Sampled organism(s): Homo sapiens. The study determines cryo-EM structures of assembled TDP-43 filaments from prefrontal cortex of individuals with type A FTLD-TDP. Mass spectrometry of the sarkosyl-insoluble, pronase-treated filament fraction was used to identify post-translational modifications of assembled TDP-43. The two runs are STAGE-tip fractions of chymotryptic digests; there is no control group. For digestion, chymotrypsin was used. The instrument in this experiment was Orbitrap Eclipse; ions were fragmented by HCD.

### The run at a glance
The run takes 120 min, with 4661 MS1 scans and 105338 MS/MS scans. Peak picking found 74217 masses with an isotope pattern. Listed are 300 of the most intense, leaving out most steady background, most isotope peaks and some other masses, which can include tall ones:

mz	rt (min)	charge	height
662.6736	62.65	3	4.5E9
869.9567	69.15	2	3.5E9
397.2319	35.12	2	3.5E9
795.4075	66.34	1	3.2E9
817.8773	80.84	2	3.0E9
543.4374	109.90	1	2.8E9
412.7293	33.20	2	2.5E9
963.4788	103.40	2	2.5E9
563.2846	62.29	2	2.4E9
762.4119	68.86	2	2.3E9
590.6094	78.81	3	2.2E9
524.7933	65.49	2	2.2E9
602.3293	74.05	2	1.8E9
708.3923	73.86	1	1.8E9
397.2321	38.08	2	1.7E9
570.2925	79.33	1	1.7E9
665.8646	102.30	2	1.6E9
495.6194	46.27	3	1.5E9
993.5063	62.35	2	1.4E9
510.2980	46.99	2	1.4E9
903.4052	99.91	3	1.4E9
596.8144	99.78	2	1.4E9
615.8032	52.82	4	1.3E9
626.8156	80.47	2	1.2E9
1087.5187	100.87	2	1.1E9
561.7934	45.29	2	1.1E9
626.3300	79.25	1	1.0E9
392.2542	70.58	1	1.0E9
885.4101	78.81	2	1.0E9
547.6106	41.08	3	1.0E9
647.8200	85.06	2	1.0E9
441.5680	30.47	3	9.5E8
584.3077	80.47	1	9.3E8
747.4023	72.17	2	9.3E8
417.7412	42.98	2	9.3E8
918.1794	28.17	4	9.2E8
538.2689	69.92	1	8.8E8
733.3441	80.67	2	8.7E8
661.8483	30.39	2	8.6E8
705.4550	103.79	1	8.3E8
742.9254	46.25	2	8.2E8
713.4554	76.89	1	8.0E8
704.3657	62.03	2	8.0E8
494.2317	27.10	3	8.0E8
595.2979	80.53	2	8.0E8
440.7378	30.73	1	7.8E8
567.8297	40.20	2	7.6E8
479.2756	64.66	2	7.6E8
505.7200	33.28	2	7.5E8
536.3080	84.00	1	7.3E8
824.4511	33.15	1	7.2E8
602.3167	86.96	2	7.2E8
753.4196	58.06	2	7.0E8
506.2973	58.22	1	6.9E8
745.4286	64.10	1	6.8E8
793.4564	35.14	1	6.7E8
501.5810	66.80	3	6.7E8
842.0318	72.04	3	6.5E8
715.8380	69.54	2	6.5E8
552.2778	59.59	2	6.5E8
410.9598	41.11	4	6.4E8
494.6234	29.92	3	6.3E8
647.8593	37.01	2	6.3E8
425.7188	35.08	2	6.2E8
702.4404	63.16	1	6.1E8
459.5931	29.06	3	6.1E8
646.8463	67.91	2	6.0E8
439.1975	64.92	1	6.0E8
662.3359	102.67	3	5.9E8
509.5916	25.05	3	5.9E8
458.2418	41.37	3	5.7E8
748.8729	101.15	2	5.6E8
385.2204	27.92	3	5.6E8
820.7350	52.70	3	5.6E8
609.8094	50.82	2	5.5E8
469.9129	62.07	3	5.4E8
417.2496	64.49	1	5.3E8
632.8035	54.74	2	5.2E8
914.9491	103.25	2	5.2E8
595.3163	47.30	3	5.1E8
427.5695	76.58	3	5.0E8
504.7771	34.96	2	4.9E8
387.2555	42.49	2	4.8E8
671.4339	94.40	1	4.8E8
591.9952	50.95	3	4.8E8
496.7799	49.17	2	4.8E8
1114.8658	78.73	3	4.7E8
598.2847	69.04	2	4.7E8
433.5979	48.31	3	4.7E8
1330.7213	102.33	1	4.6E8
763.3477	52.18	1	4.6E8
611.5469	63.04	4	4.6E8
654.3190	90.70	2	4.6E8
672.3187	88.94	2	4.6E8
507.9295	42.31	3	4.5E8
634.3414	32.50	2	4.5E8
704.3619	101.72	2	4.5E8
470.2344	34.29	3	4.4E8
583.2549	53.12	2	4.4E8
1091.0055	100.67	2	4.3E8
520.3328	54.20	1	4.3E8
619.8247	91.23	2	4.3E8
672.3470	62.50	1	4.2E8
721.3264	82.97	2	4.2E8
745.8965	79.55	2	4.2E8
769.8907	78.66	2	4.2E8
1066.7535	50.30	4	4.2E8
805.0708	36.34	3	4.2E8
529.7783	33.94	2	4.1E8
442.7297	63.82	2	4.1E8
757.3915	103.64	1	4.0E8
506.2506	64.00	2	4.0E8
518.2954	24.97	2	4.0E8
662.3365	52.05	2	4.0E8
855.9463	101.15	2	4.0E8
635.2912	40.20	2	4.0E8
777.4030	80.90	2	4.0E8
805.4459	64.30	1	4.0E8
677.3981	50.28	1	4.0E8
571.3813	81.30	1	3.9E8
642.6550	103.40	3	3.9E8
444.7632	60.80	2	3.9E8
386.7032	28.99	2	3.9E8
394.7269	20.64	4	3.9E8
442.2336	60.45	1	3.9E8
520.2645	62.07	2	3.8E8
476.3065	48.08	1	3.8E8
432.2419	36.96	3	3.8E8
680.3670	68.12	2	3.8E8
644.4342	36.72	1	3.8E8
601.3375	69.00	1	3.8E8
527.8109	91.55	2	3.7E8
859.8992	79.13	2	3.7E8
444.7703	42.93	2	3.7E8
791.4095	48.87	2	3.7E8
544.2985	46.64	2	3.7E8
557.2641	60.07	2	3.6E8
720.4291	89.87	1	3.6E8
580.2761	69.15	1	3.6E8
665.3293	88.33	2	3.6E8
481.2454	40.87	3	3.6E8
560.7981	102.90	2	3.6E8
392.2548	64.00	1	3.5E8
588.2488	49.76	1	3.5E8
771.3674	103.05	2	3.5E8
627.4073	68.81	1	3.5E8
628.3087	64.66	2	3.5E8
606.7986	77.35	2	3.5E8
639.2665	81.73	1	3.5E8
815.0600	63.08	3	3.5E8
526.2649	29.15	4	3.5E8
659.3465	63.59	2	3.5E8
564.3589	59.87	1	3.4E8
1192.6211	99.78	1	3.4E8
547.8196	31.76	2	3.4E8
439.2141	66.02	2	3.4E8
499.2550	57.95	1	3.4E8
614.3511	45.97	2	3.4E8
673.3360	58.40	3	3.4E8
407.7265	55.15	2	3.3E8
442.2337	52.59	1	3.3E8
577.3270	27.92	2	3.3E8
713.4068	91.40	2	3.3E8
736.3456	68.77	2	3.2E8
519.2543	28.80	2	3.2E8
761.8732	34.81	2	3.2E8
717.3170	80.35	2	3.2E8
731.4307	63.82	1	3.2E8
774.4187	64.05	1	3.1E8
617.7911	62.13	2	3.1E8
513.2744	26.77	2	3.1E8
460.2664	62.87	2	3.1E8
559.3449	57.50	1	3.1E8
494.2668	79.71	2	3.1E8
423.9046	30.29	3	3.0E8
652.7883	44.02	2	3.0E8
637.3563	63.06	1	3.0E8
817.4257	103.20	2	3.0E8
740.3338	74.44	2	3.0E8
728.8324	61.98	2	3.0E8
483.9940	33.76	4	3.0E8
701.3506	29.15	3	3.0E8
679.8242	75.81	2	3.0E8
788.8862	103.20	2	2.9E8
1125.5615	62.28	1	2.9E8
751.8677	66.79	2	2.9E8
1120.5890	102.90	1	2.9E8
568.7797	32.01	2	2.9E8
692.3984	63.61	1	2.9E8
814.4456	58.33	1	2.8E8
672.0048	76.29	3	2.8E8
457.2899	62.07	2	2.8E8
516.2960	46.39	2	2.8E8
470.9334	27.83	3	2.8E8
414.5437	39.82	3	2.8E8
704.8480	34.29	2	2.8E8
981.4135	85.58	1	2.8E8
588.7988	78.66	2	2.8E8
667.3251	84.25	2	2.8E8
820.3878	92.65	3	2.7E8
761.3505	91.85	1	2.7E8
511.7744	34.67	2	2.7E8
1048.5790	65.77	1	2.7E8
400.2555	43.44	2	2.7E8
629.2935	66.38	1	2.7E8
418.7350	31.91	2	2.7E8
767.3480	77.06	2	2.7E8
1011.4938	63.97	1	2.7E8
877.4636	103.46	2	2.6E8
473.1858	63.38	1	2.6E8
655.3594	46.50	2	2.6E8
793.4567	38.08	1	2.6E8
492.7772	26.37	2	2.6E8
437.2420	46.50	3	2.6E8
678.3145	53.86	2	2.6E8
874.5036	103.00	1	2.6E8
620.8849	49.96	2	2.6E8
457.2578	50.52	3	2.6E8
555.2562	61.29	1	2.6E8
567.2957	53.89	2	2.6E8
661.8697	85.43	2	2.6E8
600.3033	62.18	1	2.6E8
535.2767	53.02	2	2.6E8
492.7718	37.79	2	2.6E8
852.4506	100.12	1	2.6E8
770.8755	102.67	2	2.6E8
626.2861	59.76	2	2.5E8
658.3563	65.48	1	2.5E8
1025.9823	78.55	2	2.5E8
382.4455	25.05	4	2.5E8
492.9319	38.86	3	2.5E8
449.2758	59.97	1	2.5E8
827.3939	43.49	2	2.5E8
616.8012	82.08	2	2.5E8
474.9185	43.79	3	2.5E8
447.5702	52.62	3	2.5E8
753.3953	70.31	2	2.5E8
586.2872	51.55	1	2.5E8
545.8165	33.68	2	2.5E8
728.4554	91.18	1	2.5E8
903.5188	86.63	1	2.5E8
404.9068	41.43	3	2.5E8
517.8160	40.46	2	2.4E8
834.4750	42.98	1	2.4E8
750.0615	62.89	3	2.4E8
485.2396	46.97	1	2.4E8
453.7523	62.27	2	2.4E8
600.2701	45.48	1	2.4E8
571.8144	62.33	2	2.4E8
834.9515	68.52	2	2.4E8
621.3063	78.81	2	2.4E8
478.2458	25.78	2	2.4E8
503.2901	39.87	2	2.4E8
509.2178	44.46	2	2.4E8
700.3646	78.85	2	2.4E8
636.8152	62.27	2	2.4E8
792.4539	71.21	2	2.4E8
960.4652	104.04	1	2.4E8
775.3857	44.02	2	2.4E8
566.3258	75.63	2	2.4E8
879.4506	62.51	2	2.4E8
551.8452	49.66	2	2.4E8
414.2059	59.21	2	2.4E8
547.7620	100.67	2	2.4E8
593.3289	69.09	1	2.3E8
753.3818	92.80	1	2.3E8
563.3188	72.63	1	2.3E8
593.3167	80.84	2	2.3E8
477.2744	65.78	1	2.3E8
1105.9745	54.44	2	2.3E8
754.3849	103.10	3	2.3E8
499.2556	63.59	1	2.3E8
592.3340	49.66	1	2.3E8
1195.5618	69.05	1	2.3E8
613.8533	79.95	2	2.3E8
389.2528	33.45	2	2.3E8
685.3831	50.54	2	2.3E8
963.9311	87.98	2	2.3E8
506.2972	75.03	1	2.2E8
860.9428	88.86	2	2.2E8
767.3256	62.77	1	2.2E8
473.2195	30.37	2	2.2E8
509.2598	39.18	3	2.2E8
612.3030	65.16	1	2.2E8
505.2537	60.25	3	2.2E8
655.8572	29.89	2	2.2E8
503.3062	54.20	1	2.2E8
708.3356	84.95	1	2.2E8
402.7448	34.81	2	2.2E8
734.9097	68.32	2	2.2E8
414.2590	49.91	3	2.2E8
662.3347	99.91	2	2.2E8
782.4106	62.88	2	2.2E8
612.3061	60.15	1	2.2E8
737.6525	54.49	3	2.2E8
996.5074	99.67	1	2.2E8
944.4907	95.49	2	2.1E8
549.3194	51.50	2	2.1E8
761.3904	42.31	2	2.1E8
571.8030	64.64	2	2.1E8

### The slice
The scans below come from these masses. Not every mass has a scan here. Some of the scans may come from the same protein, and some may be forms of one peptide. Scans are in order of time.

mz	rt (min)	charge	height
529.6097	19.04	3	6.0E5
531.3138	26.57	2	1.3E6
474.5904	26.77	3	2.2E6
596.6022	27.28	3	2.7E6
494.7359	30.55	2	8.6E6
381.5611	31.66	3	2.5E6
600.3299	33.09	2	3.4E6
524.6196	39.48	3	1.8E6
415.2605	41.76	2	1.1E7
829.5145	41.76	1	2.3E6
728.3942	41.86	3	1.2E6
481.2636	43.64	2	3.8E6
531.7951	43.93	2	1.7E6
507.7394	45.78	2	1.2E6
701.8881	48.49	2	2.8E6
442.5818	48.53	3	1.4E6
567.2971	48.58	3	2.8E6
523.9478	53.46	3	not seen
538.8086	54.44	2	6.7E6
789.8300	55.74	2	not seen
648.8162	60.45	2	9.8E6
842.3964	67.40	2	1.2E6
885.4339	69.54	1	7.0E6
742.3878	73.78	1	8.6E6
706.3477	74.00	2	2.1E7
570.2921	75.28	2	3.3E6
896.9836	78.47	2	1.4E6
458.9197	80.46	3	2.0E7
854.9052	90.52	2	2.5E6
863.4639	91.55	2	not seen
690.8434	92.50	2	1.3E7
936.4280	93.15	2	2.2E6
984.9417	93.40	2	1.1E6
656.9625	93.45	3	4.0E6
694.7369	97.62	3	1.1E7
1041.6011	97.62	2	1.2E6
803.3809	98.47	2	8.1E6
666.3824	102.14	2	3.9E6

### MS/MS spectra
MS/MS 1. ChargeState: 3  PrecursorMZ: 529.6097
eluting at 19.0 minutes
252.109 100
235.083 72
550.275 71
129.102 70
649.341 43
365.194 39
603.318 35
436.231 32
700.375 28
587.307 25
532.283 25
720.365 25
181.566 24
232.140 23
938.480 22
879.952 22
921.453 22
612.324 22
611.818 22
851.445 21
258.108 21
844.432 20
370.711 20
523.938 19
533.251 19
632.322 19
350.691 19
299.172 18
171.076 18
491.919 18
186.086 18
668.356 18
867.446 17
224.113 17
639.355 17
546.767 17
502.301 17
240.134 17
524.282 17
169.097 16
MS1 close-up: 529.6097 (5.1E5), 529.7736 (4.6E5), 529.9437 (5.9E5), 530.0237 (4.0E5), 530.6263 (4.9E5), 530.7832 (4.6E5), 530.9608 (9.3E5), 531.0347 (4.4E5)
Matched peaks:
502.301	y4
639.355	y5
867.446	y7
938.480	y8
611.818	y11^2
668.356	y12^2
252.109	b2
365.194	b3
436.231	b4
550.275	b5
649.341	b6
921.453	y8-17
235.083	b2-17
533.251	b5-17
632.322	b6-17
224.113	a2
523.938	p-17^3
186.086	int AN
299.172	int LAN
612.324	y11^2 13C
Match: NHLANVANNHKQNL
Confidence: 99%

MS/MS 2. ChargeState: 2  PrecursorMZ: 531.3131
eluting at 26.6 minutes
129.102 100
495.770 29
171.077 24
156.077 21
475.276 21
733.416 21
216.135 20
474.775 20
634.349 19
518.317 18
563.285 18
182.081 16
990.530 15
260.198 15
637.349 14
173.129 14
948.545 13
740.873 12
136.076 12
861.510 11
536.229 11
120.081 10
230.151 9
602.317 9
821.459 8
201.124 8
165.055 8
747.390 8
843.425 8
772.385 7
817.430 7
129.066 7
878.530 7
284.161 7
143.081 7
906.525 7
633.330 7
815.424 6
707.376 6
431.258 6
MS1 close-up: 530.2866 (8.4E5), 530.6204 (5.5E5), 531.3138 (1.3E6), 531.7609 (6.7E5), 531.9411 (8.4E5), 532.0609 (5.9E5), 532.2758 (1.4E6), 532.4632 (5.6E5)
Matched peaks:
260.198	y2
634.349	y6
733.416	y7
861.510	y8
431.258	y8^2
948.545	y9
474.775	y9^2
201.124	b2
173.129	a2
475.276	y9^2 13C
Match: ISKVSDATKL
Confidence: 99%

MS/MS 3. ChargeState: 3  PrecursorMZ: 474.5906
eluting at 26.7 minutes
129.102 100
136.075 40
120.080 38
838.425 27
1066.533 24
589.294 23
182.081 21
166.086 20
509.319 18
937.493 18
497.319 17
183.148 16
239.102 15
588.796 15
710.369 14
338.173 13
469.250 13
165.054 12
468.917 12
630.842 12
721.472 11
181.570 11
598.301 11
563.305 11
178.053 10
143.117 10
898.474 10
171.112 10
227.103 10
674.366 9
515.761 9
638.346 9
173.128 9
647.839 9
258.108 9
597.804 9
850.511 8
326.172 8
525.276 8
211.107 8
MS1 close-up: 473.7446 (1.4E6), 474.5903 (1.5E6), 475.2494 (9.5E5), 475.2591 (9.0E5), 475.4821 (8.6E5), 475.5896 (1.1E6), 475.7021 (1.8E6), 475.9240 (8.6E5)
Matched peaks:
166.086	y1
710.369	y5
838.425	y6
937.493	y7
469.250	y7^2
1066.533	y8
597.804	y9^2
588.796	y9-18^2
589.294	y9-17^2
468.917	p-17^3
120.080	immonium F
598.301	y9^2 13C
Match: KVQEVQERKMF
Confidence: 99%

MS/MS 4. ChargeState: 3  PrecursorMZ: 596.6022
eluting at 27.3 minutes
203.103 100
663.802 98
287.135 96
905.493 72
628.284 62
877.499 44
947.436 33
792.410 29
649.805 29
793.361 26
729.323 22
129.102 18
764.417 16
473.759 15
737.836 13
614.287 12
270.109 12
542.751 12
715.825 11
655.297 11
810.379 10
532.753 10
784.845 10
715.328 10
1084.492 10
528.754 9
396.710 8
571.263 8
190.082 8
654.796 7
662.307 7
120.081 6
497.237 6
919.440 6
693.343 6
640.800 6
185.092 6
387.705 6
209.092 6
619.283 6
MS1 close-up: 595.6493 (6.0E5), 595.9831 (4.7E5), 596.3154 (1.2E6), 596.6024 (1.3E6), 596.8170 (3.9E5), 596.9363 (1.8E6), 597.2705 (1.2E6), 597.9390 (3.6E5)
Matched peaks:
203.103	y2
810.379	b6
947.436	b7
1084.492	b8
542.751	b8^2
571.263	b9^2
628.284	b10^2
663.802	b11^2
729.323	b12^2
185.092	y2-18
619.283	b10-18^2
654.796	b11-18^2
784.845	b13-17^2
919.440	a7
120.081	immonium F
655.297	b11-18^2 13C
Match: FDYVREHHGNAMQPS
Confidence: 99%

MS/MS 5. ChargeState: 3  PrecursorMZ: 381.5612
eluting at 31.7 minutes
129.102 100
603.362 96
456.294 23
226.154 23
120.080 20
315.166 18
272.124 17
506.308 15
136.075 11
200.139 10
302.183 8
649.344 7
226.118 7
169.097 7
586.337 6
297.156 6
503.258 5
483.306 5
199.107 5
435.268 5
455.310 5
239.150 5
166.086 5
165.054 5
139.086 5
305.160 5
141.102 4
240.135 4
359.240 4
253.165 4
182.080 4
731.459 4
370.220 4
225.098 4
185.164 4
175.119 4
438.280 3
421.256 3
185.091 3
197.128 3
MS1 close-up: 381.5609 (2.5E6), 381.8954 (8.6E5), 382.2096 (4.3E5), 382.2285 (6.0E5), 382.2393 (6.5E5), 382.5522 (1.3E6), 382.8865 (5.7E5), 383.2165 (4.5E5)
Matched peaks:
166.086	y1
435.268	y3
506.308	y4
603.362	y5
302.183	y5^2
731.459	y6
200.139	b2
315.166	b3
305.160	y2-17
586.337	y5-17
297.156	b3-18
141.102	int PA-28
169.097	int PA
226.154	int PK
438.280	int PAIR
120.080	immonium F
Match: AKDPKPAIRF
Confidence: 99%

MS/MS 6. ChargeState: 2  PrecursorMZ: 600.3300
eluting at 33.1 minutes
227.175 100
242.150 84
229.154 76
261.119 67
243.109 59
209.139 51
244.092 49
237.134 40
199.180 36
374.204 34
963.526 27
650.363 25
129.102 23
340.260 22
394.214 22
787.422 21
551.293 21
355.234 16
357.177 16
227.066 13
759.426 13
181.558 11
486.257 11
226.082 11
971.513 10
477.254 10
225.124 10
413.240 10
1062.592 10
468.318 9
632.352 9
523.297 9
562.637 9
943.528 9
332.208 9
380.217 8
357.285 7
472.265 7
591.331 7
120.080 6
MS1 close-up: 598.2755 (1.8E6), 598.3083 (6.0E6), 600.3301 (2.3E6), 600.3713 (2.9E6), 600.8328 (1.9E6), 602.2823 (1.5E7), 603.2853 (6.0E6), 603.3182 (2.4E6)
Matched peaks:
229.154	y2
413.240	y4
963.526	y9
1062.592	y10
237.134	b2
650.363	b6
787.422	b7
394.214	b7^2
971.513	b9
486.257	b9^2
332.208	b3-18
632.352	b6-18
477.254	b9-18^2
209.139	a2
759.426	a7
591.331	p-18^2
Match: HVLQTAHPSPL
Confidence: 99%

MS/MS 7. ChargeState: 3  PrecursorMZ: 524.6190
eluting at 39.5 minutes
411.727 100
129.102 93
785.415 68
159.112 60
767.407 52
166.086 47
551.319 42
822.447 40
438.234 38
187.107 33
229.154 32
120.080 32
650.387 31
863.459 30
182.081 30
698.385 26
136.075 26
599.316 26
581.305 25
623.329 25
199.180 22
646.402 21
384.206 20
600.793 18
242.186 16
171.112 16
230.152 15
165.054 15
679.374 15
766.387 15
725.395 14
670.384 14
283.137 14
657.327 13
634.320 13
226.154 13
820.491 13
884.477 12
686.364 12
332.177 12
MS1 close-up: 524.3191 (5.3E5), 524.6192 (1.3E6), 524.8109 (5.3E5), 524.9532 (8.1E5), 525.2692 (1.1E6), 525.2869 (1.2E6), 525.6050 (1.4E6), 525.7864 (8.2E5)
Matched peaks:
182.081	y1
438.234	y4
551.319	y5
650.387	y6
623.329	y12^2
171.112	a2
136.075	immonium Y
Match: TPKPPQDSAVIKAGY
Confidence: 90%

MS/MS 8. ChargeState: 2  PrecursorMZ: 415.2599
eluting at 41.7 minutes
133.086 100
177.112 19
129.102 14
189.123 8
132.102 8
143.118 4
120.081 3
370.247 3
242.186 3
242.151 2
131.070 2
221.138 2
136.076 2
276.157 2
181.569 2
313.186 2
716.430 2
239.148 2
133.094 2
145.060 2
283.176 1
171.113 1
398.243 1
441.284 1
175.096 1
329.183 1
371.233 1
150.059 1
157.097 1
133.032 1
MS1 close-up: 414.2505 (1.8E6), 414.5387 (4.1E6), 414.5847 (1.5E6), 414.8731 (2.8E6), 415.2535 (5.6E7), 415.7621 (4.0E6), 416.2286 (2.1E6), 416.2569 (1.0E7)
Matched peaks:
132.102	y1
189.123	y2
276.157	y3
716.430	y7
242.186	b2
370.247	b3
171.113	y2-18
329.183	y4-18
Match: LKQLASGL
Confidence: 90%

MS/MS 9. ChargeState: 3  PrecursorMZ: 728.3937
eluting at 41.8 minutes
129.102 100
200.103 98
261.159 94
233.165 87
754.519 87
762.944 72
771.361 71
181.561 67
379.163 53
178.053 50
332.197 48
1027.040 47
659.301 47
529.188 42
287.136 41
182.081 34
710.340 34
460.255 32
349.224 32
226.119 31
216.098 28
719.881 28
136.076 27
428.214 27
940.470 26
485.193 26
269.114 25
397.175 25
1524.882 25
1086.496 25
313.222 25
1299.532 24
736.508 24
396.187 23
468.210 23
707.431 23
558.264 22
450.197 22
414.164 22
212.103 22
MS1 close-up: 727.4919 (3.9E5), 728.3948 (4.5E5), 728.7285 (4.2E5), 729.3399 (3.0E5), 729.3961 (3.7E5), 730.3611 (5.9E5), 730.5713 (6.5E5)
Matched peaks:
659.301	y6
313.222	b3
754.519	b7
1524.882	b14
762.944	b14^2
736.508	b7-18
Match: KAIKITVPKQSDSQPNSDNL
Confidence: 60%

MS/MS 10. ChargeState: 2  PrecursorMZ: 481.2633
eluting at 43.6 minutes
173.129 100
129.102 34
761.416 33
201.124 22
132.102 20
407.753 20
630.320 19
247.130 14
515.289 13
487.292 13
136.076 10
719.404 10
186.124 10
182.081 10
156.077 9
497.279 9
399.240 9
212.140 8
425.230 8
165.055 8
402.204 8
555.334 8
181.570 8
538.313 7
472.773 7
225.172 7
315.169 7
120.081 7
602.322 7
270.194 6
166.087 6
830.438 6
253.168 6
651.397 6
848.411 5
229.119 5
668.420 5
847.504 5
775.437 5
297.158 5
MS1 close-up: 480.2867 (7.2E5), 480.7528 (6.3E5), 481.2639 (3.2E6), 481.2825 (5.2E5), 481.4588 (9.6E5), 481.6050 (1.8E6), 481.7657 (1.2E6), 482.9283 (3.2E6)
Matched peaks:
132.102	y1
247.130	y2
761.416	y7
201.124	b2
515.289	b5
602.322	b6
830.438	b8
229.119	y2-18
497.279	b5-18
173.129	a2
487.292	a5
186.124	int GK
297.158	int GKE-18
315.169	int GKE
402.204	int GKES
Match: TVGKESIDL
Confidence: 98%

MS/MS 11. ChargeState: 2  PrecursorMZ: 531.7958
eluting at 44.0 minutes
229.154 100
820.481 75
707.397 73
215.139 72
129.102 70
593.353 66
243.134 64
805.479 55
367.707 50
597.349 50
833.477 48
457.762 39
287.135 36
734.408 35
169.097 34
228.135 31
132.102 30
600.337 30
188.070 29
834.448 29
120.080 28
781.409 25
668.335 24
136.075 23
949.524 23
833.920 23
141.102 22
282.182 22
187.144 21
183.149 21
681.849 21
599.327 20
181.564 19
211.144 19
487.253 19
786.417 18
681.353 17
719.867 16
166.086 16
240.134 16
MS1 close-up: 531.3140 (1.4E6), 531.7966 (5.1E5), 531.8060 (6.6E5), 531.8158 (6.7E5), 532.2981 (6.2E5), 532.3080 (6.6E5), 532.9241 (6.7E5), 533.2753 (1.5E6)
Matched peaks:
668.335	y6
781.409	y7
169.097	b2
282.182	b3
141.102	a2
136.075	immonium Y
Match: APIISAEKAY
Confidence: 90%

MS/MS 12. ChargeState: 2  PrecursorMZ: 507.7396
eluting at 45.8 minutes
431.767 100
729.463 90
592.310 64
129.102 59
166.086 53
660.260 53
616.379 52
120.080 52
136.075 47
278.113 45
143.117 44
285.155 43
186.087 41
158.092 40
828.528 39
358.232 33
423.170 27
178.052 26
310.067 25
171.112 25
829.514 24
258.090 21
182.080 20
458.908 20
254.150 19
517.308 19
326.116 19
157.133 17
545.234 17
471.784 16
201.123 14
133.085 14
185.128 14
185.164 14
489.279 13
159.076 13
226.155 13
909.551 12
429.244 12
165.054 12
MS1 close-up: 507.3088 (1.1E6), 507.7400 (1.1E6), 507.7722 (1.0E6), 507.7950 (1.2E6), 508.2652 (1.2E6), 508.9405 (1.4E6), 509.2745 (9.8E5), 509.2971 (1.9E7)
Matched peaks:
166.086	y1
326.116	y2
423.170	y3
429.244	b5
592.310	b6
120.080	immonium F
136.075	immonium Y
Match: KTGAAYPC[+57.0215]F
Confidence: 90%

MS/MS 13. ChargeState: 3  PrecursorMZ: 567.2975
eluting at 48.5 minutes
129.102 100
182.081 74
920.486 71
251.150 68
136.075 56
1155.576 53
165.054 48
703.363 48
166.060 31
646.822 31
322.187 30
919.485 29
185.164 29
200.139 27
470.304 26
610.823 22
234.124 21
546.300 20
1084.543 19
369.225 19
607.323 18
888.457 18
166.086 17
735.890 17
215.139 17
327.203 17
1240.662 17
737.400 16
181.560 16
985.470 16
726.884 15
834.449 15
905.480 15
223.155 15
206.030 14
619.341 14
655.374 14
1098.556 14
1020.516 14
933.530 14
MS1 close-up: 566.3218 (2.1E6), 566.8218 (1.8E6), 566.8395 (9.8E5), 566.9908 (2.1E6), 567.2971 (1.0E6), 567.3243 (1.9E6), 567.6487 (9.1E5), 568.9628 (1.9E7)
Matched peaks:
182.081	y1
251.150	b2
322.187	b3
546.300	b10^2
610.823	b11^2
703.363	b13^2
223.155	a2
136.075	immonium Y
Match: IHAVETRGINEQGLY
Confidence: 90%

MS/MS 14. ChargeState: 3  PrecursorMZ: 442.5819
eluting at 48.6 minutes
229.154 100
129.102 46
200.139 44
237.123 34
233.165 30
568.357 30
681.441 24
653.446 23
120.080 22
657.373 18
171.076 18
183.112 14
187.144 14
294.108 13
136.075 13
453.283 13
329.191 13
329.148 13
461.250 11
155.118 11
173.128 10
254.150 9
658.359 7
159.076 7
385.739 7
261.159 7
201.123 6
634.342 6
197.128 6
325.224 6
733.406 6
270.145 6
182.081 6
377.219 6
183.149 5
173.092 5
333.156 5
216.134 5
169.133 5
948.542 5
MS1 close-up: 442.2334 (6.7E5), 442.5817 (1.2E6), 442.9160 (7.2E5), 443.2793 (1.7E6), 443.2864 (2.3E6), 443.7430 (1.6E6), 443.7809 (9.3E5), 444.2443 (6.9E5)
Compared with scan 2, the neutral mass is about 264.11 Da heavier. Shared peaks include that scan's y6, y7 and y9.
Matched peaks:
634.342	y6
733.406	y7
948.542	y9
237.123	a2
136.075	immonium Y
Match: TYISKVSDATKL
Confidence: 90%

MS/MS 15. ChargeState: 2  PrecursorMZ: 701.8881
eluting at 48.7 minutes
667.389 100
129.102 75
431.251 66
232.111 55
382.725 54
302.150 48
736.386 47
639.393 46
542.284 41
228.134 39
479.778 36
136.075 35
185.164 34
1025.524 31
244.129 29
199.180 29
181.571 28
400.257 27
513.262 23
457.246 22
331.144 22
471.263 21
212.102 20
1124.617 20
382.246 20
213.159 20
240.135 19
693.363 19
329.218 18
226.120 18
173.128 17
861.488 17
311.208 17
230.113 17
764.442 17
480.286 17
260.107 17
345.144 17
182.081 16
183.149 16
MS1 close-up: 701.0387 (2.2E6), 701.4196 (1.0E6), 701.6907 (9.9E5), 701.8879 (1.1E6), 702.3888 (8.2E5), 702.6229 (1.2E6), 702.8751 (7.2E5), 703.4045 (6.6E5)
Matched peaks:
542.284	y5
736.386	y7
471.263	b4
667.389	b6
764.442	b7
382.725	b7^2
861.488	b8
431.251	b8^2
479.778	b9^2
1124.617	b11-18
639.393	a6
Match: SVQRPVPPPPSLE
Confidence: 90%

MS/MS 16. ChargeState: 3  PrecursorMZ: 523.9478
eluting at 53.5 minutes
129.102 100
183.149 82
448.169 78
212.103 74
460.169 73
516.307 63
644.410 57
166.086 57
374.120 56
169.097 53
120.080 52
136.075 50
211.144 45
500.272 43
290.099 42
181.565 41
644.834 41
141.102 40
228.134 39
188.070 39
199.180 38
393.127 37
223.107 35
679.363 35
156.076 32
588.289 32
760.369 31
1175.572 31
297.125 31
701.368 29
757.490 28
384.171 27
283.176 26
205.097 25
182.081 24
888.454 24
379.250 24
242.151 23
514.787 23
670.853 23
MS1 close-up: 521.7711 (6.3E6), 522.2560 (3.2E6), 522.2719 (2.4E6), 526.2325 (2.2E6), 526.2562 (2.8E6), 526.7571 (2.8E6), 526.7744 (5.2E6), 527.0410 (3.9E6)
Matched peaks:
760.369	y6
888.454	y7
1175.572	y10
588.289	y10^2
644.834	y11^2
701.368	y12^2
500.272	y13^3
169.097	b2
242.151	y2-18
141.102	a2
136.075	immonium Y
Match: APIISAEKAYHEQL
Confidence: 90%

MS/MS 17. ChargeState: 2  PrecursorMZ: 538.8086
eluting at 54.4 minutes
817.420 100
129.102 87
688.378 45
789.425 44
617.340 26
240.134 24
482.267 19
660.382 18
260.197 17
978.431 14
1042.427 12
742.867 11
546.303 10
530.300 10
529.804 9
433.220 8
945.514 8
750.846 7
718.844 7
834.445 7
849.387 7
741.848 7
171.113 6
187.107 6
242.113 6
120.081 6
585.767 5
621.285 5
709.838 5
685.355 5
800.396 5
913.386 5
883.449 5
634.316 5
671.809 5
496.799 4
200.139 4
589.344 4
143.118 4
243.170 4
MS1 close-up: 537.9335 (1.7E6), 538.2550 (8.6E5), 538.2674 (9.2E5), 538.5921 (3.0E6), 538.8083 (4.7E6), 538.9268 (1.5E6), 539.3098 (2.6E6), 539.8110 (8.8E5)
Matched peaks:
260.197	y2
433.220	b3
546.303	b4
617.340	b5
688.378	b6
817.420	b7
945.514	b8
243.170	y2-17
800.396	b7-17
589.344	a5
660.382	a6
789.425	a7
529.804	p-18^2
530.300	p-17^2
120.081	immonium F
Match: RFEIAAEKL
Confidence: 99%

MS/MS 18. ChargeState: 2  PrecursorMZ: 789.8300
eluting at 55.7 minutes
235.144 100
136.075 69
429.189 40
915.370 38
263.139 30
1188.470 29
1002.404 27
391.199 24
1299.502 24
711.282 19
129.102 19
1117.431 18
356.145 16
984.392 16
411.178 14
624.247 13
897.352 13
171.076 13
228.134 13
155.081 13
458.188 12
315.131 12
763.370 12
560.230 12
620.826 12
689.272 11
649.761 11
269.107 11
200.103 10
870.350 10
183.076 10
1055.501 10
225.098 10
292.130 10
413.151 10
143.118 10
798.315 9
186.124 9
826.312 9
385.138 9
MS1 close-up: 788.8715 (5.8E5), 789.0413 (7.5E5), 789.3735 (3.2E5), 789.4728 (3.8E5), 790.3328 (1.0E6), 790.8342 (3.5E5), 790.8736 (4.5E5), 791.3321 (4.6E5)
Matched peaks:
292.130	y2
429.189	y3
560.230	y4
689.272	y5
915.370	y7
458.188	y7^2
1002.404	y8
1117.431	y9
1188.470	y10
263.139	b2
391.199	b3
411.178	y3-18
897.352	y7-18
984.392	y8-18
1299.502	y11-17
649.761	y11-18^2
235.144	a2
200.103	int QA
225.098	int HS
228.134	int VQ
269.107	int MH
315.131	int QAD
356.145	int PEE
624.247	int PEEMH
711.282	int PEEMHS
136.075	immonium Y
Match: YVQADSPEEMHSW
Confidence: 99%

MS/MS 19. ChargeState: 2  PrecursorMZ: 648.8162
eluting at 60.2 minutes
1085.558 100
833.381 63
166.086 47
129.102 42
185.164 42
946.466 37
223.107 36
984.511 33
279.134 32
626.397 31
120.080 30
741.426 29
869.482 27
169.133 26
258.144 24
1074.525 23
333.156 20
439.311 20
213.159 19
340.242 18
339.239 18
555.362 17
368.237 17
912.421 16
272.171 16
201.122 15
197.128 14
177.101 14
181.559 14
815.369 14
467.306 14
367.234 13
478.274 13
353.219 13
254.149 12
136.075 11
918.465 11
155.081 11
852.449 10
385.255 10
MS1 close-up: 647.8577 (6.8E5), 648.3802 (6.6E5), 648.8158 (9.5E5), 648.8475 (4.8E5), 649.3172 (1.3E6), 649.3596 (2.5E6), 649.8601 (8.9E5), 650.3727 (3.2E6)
Matched peaks:
166.086	y1
223.107	y2
833.381	b8
946.466	b9
1074.525	b10
333.156	y3-18
815.369	b8-18
918.465	a9
258.144	int SGL
120.080	immonium F
Match: KLTDAC[+57.0215]SGLQGF
Confidence: 90%

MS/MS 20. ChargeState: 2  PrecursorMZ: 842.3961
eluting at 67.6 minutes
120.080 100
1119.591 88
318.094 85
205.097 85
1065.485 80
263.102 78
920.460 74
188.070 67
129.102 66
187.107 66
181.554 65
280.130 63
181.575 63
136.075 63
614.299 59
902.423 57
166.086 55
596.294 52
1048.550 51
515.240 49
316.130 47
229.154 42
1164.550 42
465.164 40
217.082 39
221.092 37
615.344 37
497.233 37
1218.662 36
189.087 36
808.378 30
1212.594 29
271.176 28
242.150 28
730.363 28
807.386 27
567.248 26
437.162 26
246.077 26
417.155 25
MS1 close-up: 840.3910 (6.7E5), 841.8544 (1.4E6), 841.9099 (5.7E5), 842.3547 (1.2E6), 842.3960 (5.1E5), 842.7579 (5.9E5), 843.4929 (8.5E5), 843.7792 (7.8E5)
Matched peaks:
205.097	y1
615.344	b6
730.363	b7
902.423	b9
1065.485	b10
1164.550	b11
316.130	y2-18
136.075	immonium Y
Match: TASKQVDGDYVVSEW
Confidence: 90%

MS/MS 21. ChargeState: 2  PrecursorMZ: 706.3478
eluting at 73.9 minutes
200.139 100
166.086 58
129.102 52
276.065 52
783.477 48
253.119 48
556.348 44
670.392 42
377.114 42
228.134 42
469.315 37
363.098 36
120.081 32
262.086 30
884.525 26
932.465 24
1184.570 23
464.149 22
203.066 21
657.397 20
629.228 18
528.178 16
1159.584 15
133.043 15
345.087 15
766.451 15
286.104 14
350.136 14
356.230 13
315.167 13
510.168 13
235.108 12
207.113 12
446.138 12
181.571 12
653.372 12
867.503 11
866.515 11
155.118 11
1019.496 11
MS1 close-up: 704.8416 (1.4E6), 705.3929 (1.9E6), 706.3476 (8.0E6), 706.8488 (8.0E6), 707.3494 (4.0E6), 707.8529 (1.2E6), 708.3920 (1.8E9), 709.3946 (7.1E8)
Matched peaks:
166.086	y1
253.119	y2
528.178	y4
629.228	y5
1184.570	y10
228.134	b2
356.230	b3
469.315	b4
556.348	b5
670.392	b6
783.477	b7
884.525	b8
1159.584	b10
235.108	y2-18
350.136	y3-18
510.168	y4-18
766.451	b7-17
866.515	b8-18
867.503	b8-17
200.139	a2
203.066	int DS
262.086	int TC[+57.0215]
276.065	int C[+57.0215]D
315.167	int ISN
345.087	int C[+57.0215]DS-18
363.098	int C[+57.0215]DS
377.114	int TC[+57.0215]D
464.149	int TC[+57.0215]DS
120.081	immonium F
133.043	immonium C(cam)
Match: NIKISNITC[+57.0215]DSF
Confidence: 99%

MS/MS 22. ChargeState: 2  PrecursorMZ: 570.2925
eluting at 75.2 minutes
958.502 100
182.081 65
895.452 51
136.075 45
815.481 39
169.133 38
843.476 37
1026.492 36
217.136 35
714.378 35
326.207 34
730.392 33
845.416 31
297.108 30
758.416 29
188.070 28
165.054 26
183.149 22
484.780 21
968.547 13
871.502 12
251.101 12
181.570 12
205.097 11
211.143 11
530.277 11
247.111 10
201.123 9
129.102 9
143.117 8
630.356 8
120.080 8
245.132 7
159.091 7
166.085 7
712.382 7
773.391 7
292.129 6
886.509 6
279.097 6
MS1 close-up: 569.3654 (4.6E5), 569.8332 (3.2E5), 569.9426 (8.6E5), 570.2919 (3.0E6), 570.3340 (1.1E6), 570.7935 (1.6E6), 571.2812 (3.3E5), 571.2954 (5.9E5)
Matched peaks:
182.081	y1
297.108	y2
895.452	y7
1026.492	y8
245.132	b2
530.277	b4
730.392	b6
843.476	b7
958.502	b8
279.097	y2-18
712.382	b6-18
217.136	a2
815.481	a7
201.123	int LS
136.075	immonium Y
Match: LMERLSLDY
Confidence: 99%

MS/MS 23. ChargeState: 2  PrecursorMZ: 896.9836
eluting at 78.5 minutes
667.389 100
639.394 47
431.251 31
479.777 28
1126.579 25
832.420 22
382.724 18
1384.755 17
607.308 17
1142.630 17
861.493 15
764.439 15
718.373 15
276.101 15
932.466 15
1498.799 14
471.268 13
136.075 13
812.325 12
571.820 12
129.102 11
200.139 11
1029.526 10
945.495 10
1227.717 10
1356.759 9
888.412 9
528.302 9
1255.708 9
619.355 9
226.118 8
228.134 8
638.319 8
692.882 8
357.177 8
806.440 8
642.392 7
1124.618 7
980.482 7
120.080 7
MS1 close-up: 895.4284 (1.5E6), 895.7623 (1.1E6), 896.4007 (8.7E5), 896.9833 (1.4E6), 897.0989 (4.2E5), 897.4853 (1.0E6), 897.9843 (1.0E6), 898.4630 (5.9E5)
Against scan 15, this peptide measures about 390.19 Da heavier. The peaks in common include scan 15's b4, b6, b7, b8, b8^2 and b9^2. Shifted by that mass: that scan's y5 to 932.466 (y8 here), y7 to 1126.579 (y10 here).
Matched peaks:
932.466	y8
1029.526	y9
1126.579	y10
471.268	b4
667.389	b6
764.439	b7
861.493	b8
431.251	b8^2
479.777	b9^2
528.302	b10^2
1142.630	b11
571.820	b11^2
1255.708	b12
1384.755	b13
692.882	b13^2
1498.799	b14
806.440	b15^2
1124.618	b11-18
619.355	b12-18^2
639.394	a6
1227.717	a12
1356.759	a13
200.139	int VQ-28
228.134	int VQ
357.177	int LEN
136.075	immonium Y
Match: SVQRPVPPPPSLENIY
Confidence: 99%

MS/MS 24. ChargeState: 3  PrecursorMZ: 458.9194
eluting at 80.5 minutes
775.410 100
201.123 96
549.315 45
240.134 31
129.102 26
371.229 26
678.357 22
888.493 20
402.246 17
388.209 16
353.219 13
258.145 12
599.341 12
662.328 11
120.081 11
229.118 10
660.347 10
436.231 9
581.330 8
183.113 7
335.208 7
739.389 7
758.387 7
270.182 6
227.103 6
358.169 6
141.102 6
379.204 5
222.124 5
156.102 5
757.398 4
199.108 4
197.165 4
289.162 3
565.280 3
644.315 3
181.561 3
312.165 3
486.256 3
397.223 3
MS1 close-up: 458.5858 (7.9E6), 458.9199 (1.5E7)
Matched peaks:
402.246	y3
549.315	y4
678.357	y5
775.410	y6
388.209	y6^2
888.493	y7
229.118	b2
486.256	b4
599.341	b5
660.347	y5-18
757.398	y6-18
758.387	y6-17
379.204	y6-18^2
581.330	b5-18
201.123	a2
199.108	int PE-28
227.103	int PE
240.134	int EK-18
258.145	int EK
353.219	int LEK-18
371.229	int LEK
644.315	int PEFNR
120.081	immonium F
Match: DLEKLPEFNRL picked at isotope +1
Confidence: 99%

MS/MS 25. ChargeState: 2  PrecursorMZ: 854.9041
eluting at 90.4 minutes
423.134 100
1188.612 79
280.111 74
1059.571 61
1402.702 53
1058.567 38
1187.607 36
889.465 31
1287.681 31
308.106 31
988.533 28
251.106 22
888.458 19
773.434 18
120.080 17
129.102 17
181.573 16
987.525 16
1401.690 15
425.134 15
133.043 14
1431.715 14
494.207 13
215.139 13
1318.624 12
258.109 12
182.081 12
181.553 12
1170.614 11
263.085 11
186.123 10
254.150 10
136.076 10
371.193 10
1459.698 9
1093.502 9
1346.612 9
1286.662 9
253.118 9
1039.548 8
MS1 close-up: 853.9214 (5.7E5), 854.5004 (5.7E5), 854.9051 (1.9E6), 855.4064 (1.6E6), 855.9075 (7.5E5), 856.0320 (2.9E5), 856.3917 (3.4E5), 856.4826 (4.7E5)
Matched peaks:
251.106	y2
773.434	y7
888.458	y8
987.525	y9
1058.567	y10
1187.607	y11
1286.662	y12
1401.690	y13
308.106	b2
423.134	b3
133.043	a1
280.111	a2
215.139	int IT
254.150	int PGV
120.080	immonium F
Match: C[+57.0215]FDVEAVDRPGVITM
Confidence: 99%

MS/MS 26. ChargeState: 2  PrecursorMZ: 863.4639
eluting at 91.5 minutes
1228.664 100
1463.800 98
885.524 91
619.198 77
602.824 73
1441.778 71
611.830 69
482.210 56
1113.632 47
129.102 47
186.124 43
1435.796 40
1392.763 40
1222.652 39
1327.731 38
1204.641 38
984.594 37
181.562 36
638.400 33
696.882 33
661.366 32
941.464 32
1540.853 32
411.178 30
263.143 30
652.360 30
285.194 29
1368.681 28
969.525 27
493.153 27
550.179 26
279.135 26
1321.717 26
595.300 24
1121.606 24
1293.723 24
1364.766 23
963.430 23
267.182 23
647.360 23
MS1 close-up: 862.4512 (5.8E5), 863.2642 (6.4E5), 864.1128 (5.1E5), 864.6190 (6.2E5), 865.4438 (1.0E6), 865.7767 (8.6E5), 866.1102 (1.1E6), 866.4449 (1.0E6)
Matched peaks:
263.143	y2
638.400	b6
1121.606	b10
1222.652	b11
611.830	b11^2
1321.717	b12
661.366	b12^2
1392.763	b13
696.882	b13^2
1463.800	b14
1204.641	b11-18
602.824	b11-18^2
652.360	b12-18^2
1293.723	a12
1364.766	a13
1435.796	a14
Match: GPTLLRPQEETVAAIM
Confidence: 90%

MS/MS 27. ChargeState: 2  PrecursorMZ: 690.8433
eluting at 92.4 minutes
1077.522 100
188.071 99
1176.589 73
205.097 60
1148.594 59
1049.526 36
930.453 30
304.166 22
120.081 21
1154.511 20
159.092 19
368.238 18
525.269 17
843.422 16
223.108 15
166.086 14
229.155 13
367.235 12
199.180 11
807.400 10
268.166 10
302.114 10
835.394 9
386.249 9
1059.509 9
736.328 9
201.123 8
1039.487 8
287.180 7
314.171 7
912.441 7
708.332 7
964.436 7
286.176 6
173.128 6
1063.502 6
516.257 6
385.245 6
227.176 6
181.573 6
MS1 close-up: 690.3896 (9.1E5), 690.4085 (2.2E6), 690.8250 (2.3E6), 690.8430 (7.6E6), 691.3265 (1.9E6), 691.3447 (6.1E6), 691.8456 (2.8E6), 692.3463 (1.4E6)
Matched peaks:
205.097	y1
304.166	y2
1039.487	y8
1154.511	y9
227.176	b2
843.422	b7
930.453	b8
1077.522	b9
1176.589	b10
912.441	b8-18
1059.509	b9-18
199.180	a2
1049.526	a9
1148.594	a10
120.081	immonium F
159.092	immonium W
Match: ILDTREDSFVW
Confidence: 99%

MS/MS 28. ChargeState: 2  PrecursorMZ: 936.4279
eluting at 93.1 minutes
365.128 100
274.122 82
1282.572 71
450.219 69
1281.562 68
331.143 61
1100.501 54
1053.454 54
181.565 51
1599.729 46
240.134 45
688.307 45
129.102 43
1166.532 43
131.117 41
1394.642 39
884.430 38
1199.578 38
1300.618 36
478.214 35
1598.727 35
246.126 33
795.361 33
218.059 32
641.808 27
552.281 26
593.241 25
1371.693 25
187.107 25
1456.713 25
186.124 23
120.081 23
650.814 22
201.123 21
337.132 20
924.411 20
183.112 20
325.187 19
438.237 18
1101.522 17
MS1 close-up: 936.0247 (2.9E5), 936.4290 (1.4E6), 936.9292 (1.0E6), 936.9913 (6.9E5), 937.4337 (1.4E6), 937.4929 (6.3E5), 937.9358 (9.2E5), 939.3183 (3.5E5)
Matched peaks:
438.237	y4
552.281	y5
795.361	y7
924.411	y8
1053.454	y9
1166.532	y10
1281.562	y11
1394.642	y12
1598.727	y14
274.122	b2
331.143	b3
478.214	b4
688.307	b6-18
246.126	a2
450.219	a4
365.128	int C[+57.0215]GF
120.081	immonium F
1282.572	y11 13C
1599.729	y14 13C
Match: IC[+57.0215]GFLDIEENENSGKF
Confidence: 99%

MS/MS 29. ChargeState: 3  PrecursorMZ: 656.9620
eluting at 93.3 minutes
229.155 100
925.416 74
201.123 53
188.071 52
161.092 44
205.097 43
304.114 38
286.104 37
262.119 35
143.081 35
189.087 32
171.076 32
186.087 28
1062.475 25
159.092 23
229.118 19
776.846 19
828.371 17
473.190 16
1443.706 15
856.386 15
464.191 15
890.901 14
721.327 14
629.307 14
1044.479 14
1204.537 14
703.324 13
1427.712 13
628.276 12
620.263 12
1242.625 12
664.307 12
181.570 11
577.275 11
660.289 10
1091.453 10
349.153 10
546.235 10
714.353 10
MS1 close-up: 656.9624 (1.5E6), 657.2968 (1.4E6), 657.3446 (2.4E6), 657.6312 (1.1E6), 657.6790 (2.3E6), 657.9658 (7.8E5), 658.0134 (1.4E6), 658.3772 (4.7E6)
Matched peaks:
205.097	y1
262.119	y2
349.153	y3
828.371	y8
925.416	y9
1062.475	y10
776.846	y14^2
890.901	y16^2
189.087	b2
304.114	b3
546.235	b5
703.324	y13-18^2
171.076	b2-18
286.104	b3-18
161.092	a2
201.123	int LS
229.118	int DI
464.191	int PGHGD
473.190	int DIED
577.275	int PGHGDL
159.092	immonium W
Match: STDIEDFVHPGHGDLSGW
Confidence: 99%

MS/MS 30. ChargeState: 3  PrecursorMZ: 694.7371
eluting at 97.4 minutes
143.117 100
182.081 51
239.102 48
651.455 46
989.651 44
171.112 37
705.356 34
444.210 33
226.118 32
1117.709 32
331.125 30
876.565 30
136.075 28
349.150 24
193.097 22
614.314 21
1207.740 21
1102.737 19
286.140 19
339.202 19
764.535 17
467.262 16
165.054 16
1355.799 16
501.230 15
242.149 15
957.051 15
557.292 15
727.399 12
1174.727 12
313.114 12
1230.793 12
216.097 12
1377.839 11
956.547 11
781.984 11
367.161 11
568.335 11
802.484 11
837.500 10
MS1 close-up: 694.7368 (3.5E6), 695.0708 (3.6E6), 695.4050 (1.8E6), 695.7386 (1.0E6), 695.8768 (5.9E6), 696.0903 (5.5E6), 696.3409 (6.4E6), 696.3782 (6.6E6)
Matched peaks:
182.081	y1
239.102	y2
367.161	y3
705.356	y6
1355.799	y12
956.547	y17^2
171.112	b2
286.140	b3
501.230	b5
614.314	b6
727.399	b7
1377.839	b13
349.150	y3-18
143.117	a2
216.097	int SQ
226.118	int PQ
242.149	int QI
313.114	int DSQ-18
331.125	int DSQ
339.202	int IPQ
444.210	int DSQI
467.262	int PQLQ
651.455	int PKIKAI
136.075	immonium Y
957.051	y17^2 13C
Match: AVDSQILPKIKAIPQLQGY
Confidence: 99%

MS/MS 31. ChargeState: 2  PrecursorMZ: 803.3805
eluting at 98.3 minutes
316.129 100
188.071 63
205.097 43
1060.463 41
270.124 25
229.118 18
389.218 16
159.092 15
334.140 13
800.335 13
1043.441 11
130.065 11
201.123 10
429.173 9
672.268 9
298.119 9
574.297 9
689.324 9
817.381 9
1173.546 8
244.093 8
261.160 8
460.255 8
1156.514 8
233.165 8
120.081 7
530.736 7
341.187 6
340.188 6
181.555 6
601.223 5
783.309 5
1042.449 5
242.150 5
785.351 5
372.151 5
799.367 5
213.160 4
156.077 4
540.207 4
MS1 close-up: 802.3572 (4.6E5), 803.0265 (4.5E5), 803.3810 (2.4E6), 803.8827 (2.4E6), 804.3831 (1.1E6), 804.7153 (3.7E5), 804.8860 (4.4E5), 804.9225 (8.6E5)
Matched peaks:
205.097	y1
334.140	y2
261.160	b2
389.218	b3
460.255	b4
574.297	b5
689.324	b6
817.381	b7
1060.463	b9
1173.546	b10
316.129	y2-18
799.367	b7-18
1042.449	b9-18
1043.441	b9-17
1156.514	b10-17
233.165	a2
201.123	int DL-28
213.160	int LV
229.118	int DL
242.150	int LQ
244.093	int DQ
372.151	int DQQ
429.173	int QAND
120.081	immonium F
159.092	immonium W
Match: FLQANDQQDLVEW
Confidence: 99%

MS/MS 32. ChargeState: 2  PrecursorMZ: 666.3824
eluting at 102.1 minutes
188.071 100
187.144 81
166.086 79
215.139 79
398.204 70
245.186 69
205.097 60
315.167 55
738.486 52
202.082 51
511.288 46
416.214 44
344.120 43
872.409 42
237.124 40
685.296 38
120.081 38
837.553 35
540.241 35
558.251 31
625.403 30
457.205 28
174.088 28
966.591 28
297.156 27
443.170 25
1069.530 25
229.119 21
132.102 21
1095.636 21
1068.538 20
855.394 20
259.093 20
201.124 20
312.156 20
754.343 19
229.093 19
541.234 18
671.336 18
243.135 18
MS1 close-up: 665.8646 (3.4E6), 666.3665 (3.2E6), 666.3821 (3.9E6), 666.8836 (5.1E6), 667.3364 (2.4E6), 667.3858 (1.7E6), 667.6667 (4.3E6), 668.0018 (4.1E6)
Matched peaks:
166.086	y1
237.124	y2
625.403	b6
738.486	b7
837.553	b8
966.591	b9
1095.636	b10
120.081	immonium F
Match: VGKLQVLVEEAF
Confidence: 99%

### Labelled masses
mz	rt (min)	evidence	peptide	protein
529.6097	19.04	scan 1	NHLANVANNHKQNL	ARHGAP26
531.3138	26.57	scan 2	ISKVSDATKL	PLEKHA1
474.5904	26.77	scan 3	KVQEVQERKMF	ARHGAP26
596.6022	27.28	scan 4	FDYVREHHGNAMQPS	PHYHIPL
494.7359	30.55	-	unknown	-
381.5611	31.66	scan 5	AKDPKPAIRF	EARS2
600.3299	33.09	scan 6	HVLQTAHPSPL	UNG
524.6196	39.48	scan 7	TPKPPQDSAVIKAGY	PLEKHA1
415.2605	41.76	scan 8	LKQLASGL	RPL6
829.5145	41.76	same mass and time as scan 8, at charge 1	LKQLASGL	RPL6
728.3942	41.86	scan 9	KAIKITVPKQSDSQPNSDNL (uncertain)	PLEKHA1, if the peptide is right
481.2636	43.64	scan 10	TVGKESIDL	TUBA8
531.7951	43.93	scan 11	APIISAEKAY	TUBA8
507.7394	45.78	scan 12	KTGAAYPC[+57.0215]F	EARS2
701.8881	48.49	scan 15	SVQRPVPPPPSLE	UNG
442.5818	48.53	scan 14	TYISKVSDATKL	PLEKHA1
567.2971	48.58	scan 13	IHAVETRGINEQGLY	ARHGAP26
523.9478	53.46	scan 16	APIISAEKAYHEQL	TUBA8
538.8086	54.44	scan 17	RFEIAAEKL	PHYHIPL
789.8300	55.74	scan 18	YVQADSPEEMHSW	PLEKHA1
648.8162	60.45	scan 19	KLTDAC[+57.0215]SGLQGF	TUBA8
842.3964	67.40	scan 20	TASKQVDGDYVVSEW	PHYHIPL
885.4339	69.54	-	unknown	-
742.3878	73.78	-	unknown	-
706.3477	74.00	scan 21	NIKISNITC[+57.0215]DSF	PHYHIPL
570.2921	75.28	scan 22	LMERLSLDY	TUBA8
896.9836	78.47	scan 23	SVQRPVPPPPSLENIY	UNG
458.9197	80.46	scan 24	DLEKLPEFNRL picked at isotope +1	EARS2
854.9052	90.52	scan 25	C[+57.0215]FDVEAVDRPGVITM	ARHGAP26
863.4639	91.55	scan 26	GPTLLRPQEETVAAIM	ARHGAP26
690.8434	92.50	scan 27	ILDTREDSFVW	PLEKHA1
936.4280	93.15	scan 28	IC[+57.0215]GFLDIEENENSGKF	PLEKHA1
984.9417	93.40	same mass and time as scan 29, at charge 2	STDIEDFVHPGHGDLSGW	UNG
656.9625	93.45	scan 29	STDIEDFVHPGHGDLSGW	UNG
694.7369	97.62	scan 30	AVDSQILPKIKAIPQLQGY	RPL6
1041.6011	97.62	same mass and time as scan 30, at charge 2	AVDSQILPKIKAIPQLQGY	RPL6
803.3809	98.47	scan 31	FLQANDQQDLVEW	PLEKHA1
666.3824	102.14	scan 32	VGKLQVLVEEAF	EARS2

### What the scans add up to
- Scans 1, 3, 13, 25 and 26: 5 peptides of Rho GTPase-activating protein 26 (ARHGAP26, Q9UNA1). These scans cover residues 184-194, 335-349, 397-411, 509-522 and 533-548 of its 814 residues.
- Scans 2, 7, 14, 18, 27, 28 and 31: 7 peptides of Pleckstrin homology domain-containing family A member 1 (PLEKHA1, Q9HB21). These scans cover residues 10-25, 31-41, 62-73, 91-103, 183-197 and 268-280 of its 404 residues. Scan 9 may belong here too.
- Scans 4, 17, 20 and 21: 4 peptides of Phytanoyl-CoA hydroxylase-interacting protein-like (PHYHIPL, Q96FC7). These scans cover residues 55-66, 136-150, 195-209 and 251-259 of its 376 residues.
- Scans 5, 12, 24 and 32: 4 peptides of Nondiscriminating glutamyl-tRNA synthetase EARS2, mitochondrial (EARS2, Q5JPH6). These scans cover residues 133-141, 180-189, 347-357 and 373-384 of its 523 residues.
- Scans 6, 15, 23 and 29: 4 peptides of Uracil-DNA glycosylase (UNG, P13051). These scans cover residues 168-183, 187-204 and 271-281 of its 313 residues.
- Scans 8 and 30: 2 peptides of Large ribosomal subunit protein eL6 (RPL6, Q02878). These scans cover residues 165-172 and 252-270 of its 288 residues.
- Scans 10, 11, 16, 19 and 22: 5 peptides of Tubulin alpha-8 chain (TUBA8, Q9NY65). These scans cover residues 109-117, 124-135, 153-161 and 273-286 of its 449 residues.